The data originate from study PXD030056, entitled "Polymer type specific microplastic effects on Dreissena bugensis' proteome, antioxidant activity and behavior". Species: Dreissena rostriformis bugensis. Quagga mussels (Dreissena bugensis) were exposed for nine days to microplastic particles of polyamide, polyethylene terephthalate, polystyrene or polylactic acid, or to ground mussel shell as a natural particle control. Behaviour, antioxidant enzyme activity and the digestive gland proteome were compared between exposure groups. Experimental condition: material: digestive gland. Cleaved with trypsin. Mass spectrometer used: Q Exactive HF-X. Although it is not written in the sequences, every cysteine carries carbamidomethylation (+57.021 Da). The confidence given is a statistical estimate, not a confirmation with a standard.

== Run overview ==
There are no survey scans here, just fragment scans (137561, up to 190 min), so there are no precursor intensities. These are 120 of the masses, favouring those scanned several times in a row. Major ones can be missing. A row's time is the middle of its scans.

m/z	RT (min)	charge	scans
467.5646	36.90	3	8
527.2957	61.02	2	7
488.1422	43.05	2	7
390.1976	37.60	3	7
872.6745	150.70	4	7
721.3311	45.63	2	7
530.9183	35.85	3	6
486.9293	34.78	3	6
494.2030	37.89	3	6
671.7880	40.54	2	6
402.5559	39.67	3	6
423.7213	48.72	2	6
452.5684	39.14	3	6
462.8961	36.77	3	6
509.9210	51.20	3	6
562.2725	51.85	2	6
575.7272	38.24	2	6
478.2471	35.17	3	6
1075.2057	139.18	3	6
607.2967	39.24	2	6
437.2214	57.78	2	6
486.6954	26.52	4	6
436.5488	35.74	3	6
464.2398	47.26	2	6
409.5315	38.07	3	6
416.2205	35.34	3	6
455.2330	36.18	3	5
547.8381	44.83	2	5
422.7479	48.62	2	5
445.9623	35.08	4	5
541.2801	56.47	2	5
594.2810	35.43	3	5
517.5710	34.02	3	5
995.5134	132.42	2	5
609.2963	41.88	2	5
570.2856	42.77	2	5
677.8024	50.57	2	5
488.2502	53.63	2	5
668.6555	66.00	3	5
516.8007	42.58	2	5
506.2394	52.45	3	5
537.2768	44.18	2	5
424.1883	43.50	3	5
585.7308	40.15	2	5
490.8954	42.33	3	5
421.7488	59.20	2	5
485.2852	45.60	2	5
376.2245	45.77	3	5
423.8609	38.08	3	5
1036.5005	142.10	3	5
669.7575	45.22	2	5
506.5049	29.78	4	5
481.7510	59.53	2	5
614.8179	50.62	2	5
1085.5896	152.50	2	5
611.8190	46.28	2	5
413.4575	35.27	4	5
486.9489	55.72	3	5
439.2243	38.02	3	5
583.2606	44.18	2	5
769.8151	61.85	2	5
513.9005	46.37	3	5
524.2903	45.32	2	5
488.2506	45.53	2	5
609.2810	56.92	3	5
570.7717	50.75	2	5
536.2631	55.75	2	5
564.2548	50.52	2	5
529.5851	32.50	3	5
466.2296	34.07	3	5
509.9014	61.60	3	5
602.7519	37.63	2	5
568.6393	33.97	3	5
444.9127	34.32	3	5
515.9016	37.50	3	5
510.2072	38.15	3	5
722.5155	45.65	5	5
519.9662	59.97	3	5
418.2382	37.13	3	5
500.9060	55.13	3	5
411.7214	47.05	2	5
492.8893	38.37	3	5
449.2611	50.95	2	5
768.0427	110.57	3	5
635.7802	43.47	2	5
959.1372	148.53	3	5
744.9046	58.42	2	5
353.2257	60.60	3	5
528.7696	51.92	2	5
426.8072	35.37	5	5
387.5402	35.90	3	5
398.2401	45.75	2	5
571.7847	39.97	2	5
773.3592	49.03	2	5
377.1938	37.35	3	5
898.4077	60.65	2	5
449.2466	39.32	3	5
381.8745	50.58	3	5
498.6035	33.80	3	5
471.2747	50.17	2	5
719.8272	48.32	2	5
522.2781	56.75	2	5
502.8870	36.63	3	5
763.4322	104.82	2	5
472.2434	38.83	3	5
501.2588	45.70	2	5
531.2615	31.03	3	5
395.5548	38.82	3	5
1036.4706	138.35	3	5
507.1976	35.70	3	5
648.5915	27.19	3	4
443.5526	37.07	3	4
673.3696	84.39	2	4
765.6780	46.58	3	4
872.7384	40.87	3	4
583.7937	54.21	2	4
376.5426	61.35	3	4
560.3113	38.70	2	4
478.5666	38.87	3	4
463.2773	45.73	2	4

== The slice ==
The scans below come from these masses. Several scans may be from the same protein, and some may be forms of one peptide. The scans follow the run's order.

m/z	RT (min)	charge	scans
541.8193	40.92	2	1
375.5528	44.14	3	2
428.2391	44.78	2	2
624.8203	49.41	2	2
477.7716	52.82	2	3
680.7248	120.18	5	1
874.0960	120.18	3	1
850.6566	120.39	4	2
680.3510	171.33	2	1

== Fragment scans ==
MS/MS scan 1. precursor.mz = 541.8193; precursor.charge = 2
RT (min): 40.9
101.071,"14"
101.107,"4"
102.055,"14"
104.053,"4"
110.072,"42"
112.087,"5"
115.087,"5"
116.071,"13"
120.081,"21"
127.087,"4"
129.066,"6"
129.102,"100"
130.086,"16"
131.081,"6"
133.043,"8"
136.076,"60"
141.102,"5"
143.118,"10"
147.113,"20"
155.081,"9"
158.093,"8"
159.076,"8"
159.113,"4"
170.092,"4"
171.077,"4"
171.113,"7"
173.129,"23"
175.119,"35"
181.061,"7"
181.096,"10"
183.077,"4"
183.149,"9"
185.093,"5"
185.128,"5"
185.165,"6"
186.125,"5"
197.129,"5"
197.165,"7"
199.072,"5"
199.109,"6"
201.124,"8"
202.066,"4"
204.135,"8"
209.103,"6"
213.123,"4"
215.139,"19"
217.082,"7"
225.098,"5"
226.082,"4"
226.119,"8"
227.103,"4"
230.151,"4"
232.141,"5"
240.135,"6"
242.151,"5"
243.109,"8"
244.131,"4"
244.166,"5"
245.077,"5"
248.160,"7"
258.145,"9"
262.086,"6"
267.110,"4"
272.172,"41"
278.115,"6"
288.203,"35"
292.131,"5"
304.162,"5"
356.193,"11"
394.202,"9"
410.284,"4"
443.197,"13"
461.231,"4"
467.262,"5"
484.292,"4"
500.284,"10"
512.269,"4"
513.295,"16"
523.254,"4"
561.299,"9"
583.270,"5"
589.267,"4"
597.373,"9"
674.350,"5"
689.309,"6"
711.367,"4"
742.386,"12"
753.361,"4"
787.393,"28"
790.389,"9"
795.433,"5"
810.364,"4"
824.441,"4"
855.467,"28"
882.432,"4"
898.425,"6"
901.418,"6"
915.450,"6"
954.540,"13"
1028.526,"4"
Rank 1: KVLNQPDLR (0.90)
Ions assigned:
175.12 y1
288.20 y2
500.28 y4
742.39 y6
855.47 y7
954.54 y8
795.43 b7
158.09 y1-NH3
101.11 a1
101.07 immonium Q
112.09 immonium R-NH3

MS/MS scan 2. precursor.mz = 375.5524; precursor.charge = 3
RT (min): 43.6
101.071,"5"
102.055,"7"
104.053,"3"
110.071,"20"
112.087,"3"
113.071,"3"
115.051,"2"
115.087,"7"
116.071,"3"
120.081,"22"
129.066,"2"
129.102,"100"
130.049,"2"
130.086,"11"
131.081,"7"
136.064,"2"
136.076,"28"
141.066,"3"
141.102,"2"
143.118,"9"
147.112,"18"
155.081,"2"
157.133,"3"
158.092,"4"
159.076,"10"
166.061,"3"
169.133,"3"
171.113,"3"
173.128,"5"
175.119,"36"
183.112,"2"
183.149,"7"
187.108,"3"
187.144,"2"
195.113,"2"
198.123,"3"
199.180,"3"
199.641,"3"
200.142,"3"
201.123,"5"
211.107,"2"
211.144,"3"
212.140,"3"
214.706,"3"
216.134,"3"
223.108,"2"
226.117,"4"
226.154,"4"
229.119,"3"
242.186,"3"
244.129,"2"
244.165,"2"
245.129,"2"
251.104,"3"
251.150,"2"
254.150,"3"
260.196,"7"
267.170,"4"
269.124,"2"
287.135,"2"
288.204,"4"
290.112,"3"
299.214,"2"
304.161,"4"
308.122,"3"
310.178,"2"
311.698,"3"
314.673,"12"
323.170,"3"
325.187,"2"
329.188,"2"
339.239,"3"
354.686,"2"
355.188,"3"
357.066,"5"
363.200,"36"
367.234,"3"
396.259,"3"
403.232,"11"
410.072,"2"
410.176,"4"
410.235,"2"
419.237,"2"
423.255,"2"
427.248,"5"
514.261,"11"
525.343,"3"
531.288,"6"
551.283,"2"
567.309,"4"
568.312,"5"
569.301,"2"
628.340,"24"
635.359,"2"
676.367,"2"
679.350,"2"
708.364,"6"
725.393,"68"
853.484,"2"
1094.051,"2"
Rank 1: TGLKPPQVER (0.99)
Ions assigned:
175.12 y1
304.16 y2
403.23 y3
531.29 y4
628.34 y5
314.67 y5++
725.39 y6
363.20 y6++
853.48 y7
427.25 y7++
159.08 b2
158.09 y1-NH3
287.14 y2-NH3
514.26 y4-NH3
708.36 y6-NH3
354.69 y6-NH3++
141.07 b2-H2O
254.15 b3-H2O
131.08 a2
244.17 a3
323.17 int PPQ
325.19 int PQV
339.24 int LKP
396.26 int GLKP
551.28 int PPQVE
101.07 immonium Q
102.06 immonium E
112.09 immonium R-NH3

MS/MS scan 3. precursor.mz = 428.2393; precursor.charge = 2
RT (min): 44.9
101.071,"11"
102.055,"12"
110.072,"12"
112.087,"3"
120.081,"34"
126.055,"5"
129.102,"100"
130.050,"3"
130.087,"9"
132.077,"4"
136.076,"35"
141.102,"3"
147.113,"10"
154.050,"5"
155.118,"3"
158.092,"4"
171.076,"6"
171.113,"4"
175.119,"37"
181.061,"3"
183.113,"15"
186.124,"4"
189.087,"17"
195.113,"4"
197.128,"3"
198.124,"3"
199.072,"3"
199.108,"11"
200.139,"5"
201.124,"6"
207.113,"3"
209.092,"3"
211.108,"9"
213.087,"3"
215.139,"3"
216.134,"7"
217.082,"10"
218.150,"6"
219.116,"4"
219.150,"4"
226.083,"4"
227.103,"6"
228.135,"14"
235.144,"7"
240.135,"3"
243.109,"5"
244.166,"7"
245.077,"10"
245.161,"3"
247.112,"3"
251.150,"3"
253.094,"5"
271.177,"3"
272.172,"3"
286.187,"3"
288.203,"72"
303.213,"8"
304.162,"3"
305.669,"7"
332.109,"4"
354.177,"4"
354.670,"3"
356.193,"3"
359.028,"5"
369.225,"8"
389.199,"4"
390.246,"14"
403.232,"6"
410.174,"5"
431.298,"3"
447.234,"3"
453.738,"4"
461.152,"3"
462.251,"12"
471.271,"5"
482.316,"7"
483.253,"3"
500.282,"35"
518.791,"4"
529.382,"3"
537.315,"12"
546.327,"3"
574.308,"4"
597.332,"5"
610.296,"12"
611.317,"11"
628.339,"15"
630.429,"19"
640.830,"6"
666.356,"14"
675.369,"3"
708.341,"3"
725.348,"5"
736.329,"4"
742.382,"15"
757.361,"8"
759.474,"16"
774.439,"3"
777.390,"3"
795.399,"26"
Compared with scan 1, the neutral mass is about 227.16 Da lighter. Shared peaks include scan 1's y1, y2, y4 and y6.
Rank 1: LNQPDLR (0.99)
Ions assigned:
175.12 y1
288.20 y2
403.23 y3
500.28 y4
628.34 y5
742.38 y6
228.14 b2
356.19 b3
158.09 y1-NH3
271.18 y2-NH3
483.25 y4-NH3
611.32 y5-NH3
305.67 y5-H2O++
725.35 y6-NH3
211.11 b2-NH3
200.14 a2
101.07 immonium Q
112.09 immonium R-NH3

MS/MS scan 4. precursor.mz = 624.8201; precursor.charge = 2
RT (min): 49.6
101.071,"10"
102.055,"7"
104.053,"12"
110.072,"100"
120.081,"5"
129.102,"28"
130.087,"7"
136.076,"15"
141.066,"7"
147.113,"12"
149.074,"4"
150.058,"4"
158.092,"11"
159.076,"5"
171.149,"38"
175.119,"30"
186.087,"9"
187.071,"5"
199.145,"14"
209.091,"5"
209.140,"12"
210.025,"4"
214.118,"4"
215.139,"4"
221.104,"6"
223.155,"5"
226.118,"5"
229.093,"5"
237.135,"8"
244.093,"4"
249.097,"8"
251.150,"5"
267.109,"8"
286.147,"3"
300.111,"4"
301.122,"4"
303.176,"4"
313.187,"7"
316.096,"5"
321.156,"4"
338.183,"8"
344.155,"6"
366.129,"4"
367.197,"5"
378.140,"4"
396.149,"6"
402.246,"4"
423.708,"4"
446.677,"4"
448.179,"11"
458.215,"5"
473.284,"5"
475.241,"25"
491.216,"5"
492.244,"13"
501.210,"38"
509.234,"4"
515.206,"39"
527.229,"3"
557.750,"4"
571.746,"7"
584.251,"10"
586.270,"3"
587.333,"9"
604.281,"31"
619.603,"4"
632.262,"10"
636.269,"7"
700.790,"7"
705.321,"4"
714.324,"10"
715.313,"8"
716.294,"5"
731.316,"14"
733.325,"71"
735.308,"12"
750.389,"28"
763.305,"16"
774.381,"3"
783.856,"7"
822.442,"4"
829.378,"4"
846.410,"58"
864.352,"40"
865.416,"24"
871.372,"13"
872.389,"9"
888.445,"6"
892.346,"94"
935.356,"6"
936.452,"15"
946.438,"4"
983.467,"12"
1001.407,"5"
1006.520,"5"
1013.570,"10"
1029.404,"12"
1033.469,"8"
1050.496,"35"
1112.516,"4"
Rank 1: VVNADYNAVQR (0.99)
Ions assigned:
175.12 y1
303.18 y2
402.25 y3
473.28 y4
750.39 y6
865.42 y7
936.45 y8
1050.50 y9
199.15 b2
313.19 b3
158.09 y1-NH3
286.15 y2-NH3
1033.47 y9-NH3
367.20 b4-NH3
829.38 b8-H2O
171.15 a2
101.07 immonium Q
136.08 immonium Y

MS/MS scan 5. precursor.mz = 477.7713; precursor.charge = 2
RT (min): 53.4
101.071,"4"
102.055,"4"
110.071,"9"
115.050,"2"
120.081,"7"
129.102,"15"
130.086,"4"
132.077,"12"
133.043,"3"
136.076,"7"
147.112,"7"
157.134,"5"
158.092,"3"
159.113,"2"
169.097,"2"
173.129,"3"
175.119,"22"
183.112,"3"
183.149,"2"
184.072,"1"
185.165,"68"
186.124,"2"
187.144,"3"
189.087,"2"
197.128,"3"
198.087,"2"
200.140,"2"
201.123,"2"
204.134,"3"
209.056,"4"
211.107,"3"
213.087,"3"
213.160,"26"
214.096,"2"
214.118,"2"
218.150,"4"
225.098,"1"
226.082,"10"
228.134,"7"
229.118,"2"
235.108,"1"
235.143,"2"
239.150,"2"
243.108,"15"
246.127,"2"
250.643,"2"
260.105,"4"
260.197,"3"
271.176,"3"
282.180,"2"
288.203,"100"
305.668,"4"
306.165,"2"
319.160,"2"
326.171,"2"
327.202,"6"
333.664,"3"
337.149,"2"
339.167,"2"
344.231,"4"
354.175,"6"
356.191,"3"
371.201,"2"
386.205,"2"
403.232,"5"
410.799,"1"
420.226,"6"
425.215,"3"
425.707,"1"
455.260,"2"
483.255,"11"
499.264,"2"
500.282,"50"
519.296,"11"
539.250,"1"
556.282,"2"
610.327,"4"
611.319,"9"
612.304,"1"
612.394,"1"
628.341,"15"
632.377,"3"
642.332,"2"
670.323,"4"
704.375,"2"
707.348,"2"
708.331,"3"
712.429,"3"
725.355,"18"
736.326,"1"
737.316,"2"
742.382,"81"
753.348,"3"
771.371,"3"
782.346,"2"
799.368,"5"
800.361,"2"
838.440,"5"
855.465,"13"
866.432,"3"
Compared with scan 3, this peptide measures about 99.06 Da heavier. The peaks in common include that scan's y1, y2, y3, y4, y5 and y6. Moved by the same mass: that scan's b2 to 327.20 (b3 here), b3 to 455.26 (b4 here).
Rank 1: VLNQPDLR (0.99)
Ions assigned:
175.12 y1
288.20 y2
403.23 y3
500.28 y4
250.64 y4++
628.34 y5
742.38 y6
855.47 y7
213.16 b2
327.20 b3
455.26 b4
158.09 y1-NH3
271.18 y2-NH3
386.21 y3-NH3
483.26 y4-NH3
610.33 y5-H2O
611.32 y5-NH3
305.67 y5-H2O++
725.36 y6-NH3
838.44 y7-NH3
185.17 a2
200.14 int LN-CO
201.12 int DL-CO
213.09 int PD
228.13 int LN
229.12 int DL
243.11 int NQ
326.17 int PDL
356.19 int LNQ
101.07 immonium Q

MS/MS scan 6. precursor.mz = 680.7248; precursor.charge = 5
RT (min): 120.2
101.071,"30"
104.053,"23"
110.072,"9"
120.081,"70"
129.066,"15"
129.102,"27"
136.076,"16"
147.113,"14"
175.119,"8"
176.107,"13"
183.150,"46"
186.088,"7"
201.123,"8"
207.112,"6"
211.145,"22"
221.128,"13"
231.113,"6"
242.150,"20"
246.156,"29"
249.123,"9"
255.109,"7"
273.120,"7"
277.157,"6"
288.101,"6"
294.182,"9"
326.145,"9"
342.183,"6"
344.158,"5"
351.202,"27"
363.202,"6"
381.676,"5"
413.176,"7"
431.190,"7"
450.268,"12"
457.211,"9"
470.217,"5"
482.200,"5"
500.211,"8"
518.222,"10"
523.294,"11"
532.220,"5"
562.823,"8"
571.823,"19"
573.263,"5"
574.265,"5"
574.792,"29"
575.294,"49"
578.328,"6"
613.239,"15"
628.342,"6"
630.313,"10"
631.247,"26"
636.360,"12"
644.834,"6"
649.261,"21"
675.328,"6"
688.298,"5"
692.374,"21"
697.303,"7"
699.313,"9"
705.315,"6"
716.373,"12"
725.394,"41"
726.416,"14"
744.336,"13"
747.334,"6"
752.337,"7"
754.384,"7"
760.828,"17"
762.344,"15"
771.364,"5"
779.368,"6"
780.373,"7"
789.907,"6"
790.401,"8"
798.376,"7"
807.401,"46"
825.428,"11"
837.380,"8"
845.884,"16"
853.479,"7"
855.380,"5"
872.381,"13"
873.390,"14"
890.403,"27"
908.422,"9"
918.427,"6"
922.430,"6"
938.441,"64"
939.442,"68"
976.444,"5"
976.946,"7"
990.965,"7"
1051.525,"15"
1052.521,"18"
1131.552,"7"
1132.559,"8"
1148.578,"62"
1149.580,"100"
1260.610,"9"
Compared with scan 2, this peptide measures about 2274.95 Da heavier. Shared peaks include scan 2's y1, y5, y6, y6++ and y7.
Rank 1: EGSSHNWQHITDQIGMFCFTGLKPPQVER (0.90)
Ions assigned:
175.12 y1
628.34 y5
725.39 y6
363.20 y6++
853.48 y7
562.82 y10++
636.36 y11++
716.37 y12++
789.91 y13++
532.22 b9++
760.83 b13++
845.88 b15++
837.38 b15-NH3++
101.07 immonium Q
104.05 immonium M
110.07 immonium H
120.08 immonium F
Likely co-fragmented peptide: AGGSASSMLQPLMDNQVGFK (3+), giving b2 129.07, y1 147.11, b3 186.09, b4 273.12, y2 294.18, b5 344.16, y3 351.20, b6 431.19, y4 450.27, b7 518.22, y5 578.33, b8 649.26, y6 692.37, b9 762.34, y7 807.40, b10 890.40, y8 938.44, y9 1051.53, y10 1148.58

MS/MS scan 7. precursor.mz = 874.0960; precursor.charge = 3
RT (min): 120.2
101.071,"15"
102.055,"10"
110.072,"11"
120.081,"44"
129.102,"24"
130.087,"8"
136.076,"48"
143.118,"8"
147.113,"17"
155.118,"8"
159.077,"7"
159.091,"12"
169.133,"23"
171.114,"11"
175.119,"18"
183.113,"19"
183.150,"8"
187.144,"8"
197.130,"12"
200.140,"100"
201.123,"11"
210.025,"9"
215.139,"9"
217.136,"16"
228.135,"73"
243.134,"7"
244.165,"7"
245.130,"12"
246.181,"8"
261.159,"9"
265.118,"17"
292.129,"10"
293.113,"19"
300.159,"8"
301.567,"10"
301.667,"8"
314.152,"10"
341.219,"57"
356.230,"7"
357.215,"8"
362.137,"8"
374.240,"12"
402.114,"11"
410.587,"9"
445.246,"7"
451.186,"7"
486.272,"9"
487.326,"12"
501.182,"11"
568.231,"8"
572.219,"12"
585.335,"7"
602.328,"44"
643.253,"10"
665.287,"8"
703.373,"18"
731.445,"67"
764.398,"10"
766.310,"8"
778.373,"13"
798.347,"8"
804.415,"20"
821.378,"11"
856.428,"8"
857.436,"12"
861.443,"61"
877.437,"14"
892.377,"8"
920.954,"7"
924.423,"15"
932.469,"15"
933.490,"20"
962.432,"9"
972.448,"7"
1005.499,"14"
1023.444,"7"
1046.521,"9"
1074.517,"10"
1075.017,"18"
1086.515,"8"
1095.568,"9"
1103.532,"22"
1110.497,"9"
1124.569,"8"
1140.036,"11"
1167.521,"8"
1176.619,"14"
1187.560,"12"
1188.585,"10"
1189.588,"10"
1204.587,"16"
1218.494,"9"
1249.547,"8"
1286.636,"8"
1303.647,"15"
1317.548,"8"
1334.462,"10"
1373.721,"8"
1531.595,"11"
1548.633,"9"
Rank 1: NLIMSGYSPEHDVSGVSDPFLQVK with an M+1 precursor (0.99)
Ions assigned:
147.11 y1
246.18 y2
374.24 y3
487.33 y4
244.17 y4++
731.45 y6
933.49 y8
1176.62 y11
764.40 y14++
877.44 y16++
920.95 y17++
1074.52 y20++
1140.04 y21++
228.14 b2
341.22 b3
1187.56 b22++
129.10 y1-H2O
130.09 y1-NH3
356.23 y3-H2O
357.22 y3-NH3
200.14 a2
445.25 int LIMS
486.27 int PFLQ
665.29 int PEHDVS
101.07 immonium Q
102.06 immonium E
110.07 immonium H
120.08 immonium F
136.08 immonium Y
1075.02 y20++ iso1

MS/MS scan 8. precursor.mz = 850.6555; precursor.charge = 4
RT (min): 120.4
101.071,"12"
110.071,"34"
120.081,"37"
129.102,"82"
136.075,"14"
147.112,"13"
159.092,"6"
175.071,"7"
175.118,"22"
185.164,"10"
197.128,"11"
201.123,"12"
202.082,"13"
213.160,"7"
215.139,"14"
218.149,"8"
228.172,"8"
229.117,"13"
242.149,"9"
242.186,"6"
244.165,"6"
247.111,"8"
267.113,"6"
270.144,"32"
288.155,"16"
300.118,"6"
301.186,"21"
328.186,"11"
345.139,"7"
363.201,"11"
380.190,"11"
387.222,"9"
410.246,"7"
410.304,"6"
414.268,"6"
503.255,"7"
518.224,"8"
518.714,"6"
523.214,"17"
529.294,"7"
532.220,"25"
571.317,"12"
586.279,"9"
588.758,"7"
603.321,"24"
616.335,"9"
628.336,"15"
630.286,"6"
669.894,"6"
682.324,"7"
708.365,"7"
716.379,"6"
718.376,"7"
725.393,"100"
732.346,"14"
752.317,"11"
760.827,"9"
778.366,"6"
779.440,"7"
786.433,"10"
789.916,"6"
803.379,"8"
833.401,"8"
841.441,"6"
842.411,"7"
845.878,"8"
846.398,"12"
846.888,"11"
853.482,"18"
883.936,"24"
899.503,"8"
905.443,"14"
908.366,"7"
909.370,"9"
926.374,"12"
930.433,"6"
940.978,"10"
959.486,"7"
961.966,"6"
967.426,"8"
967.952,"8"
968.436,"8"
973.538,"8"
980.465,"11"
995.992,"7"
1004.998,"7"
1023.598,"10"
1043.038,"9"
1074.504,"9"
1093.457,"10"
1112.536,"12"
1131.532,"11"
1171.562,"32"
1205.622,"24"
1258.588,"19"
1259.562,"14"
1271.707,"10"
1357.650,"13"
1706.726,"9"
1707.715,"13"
Same neutral mass as scan 6, in a different charge state and at about the same time. Shared peaks include scan 6's b15++, y1, y5, y6, y6++, y7, y12++ and y13++.
Rank 1: EGSSHNWQHITDQIGMFCFTGLKPPQVER (0.99)
Ions assigned:
175.12 y1
628.34 y5
725.39 y6
363.20 y6++
853.48 y7
1023.60 y9
1271.71 y11
716.38 y12++
789.92 y13++
883.94 y15++
1112.54 y19++
926.37 b8
532.22 b9++
588.76 b10++
760.83 b13++
845.88 b15++
995.99 y17-NH3++
908.37 b8-H2O
523.21 b9-H2O++
1259.56 b11-H2O
630.29 b11-H2O++
752.32 b13-NH3++
846.40 precursor-NH3++++
345.14 int TDQ
101.07 immonium Q
110.07 immonium H
120.08 immonium F
159.09 immonium W

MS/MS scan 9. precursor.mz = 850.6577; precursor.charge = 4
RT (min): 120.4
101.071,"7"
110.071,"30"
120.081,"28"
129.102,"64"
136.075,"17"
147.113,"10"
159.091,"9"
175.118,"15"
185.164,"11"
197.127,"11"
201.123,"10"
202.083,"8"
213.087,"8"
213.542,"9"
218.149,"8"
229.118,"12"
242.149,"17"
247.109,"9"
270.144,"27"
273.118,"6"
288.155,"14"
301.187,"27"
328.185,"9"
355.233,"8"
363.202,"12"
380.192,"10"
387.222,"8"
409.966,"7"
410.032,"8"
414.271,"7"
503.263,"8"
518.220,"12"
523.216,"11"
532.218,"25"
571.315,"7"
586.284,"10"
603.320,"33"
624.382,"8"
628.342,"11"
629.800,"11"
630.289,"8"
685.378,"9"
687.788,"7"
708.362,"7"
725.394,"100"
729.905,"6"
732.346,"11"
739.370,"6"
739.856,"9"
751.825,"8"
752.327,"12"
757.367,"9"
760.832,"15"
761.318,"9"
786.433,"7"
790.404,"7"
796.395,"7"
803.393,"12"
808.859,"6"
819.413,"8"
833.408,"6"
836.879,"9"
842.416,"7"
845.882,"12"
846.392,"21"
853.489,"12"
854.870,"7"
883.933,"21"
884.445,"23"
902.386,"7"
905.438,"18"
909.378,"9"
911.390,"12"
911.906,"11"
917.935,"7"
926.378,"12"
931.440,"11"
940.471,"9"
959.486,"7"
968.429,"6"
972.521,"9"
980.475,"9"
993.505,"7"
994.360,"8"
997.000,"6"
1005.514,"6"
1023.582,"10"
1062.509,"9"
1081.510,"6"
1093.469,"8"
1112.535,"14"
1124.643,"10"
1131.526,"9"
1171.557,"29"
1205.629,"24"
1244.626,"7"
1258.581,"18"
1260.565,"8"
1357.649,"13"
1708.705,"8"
The same precursor as scan 8 and at about the same time. Recurring here: scan 8's y1, y5, y6, y6++, y7, y9, y15++ and y19++.
Rank 1: EGSSHNWQHITDQIGMFCFTGLKPPQVER (0.99)
Ions assigned:
175.12 y1
628.34 y5
725.39 y6
363.20 y6++
853.49 y7
1023.58 y9
1124.64 y10
883.93 y15++
940.47 y16++
708.36 y18+++
1112.54 y19++
926.38 b8
532.22 b9++
760.83 b13++
845.88 b15++
911.39 b16++
523.22 b9-H2O++
630.29 b11-H2O++
687.79 b12-H2O++
751.83 b13-H2O++
752.33 b13-NH3++
808.86 b14-NH3++
836.88 b15-H2O++
902.39 b16-H2O++
846.39 precursor-NH3++++
101.07 immonium Q
110.07 immonium H
120.08 immonium F
159.09 immonium W

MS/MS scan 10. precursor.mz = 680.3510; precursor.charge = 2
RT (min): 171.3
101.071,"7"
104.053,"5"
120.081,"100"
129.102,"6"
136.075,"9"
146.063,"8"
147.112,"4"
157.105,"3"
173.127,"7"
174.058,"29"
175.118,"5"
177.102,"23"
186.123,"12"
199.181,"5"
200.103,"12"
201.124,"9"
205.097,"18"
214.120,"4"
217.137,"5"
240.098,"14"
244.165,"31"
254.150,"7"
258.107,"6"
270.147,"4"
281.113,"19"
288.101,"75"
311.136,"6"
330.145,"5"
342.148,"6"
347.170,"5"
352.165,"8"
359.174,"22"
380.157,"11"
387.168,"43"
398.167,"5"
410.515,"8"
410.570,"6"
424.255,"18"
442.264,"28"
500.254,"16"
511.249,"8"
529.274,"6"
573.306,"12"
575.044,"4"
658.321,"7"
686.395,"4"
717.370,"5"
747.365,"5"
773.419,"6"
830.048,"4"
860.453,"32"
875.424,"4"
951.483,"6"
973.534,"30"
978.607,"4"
Rank 1: [Acetyl]-MNVLSSIMPTPK (0.99)
Ions assigned:
147.11 y1
244.17 y2
442.26 y4
573.31 y5
686.40 y6
773.42 y7
860.45 y8
973.53 y9
174.06 b1
288.10 b2
387.17 b3
500.25 b4
129.10 y1-H2O
424.26 y4-H2O
146.06 a1
359.17 a3
173.13 int LS-CO
186.12 int NV-CO
201.12 int LS
214.12 int NV
330.15 int MPT
104.05 immonium M

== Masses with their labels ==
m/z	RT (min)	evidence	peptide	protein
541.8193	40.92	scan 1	KVLNQPDLR	Aspartate aminotransferase (A0A9D4E5F0)
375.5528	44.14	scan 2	TGLKPPQVER	Aspartate aminotransferase (A0A9D4E5F0)
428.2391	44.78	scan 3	LNQPDLR	Aspartate aminotransferase (A0A9D4E5F0)
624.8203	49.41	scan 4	VVNADYNAVQR	Clathrin/coatomer adaptor adaptin-like N-terminal domain-containing protein (A0A9D4EF66)
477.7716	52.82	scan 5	VLNQPDLR	Aspartate aminotransferase (A0A9D4E5F0)
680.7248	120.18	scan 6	EGSSHNWQHITDQIGMFCFTGLKPPQVER	Aspartate aminotransferase (A0A9D4E5F0)
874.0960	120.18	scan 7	NLIMSGYSPEHDVSGVSDPFLQVK with an M+1 precursor	Clathrin/coatomer adaptor adaptin-like N-terminal domain-containing protein (A0A9D4EF66)
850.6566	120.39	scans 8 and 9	EGSSHNWQHITDQIGMFCFTGLKPPQVER	Aspartate aminotransferase (A0A9D4E5F0)
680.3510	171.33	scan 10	[Acetyl]-MNVLSSIMPTPK	Clathrin/coatomer adaptor adaptin-like N-terminal domain-containing protein (A0A9D4EF66)

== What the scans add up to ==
- Scans 1, 2, 3, 5, 6, 8 and 9: 5 peptides of Aspartate aminotransferase (DPMN_173417, A0A9D4E5F0, Dreissena polymorpha). These scans cover residues 329-337 and 365-393 of its 437 residues.
- Scans 4, 7 and 10: 3 peptides of Clathrin/coatomer adaptor adaptin-like N-terminal domain-containing protein (DPMN_180020, A0A9D4EF66, Dreissena polymorpha). These scans cover residues 1-12, 232-255 and 342-352 of its 369 residues.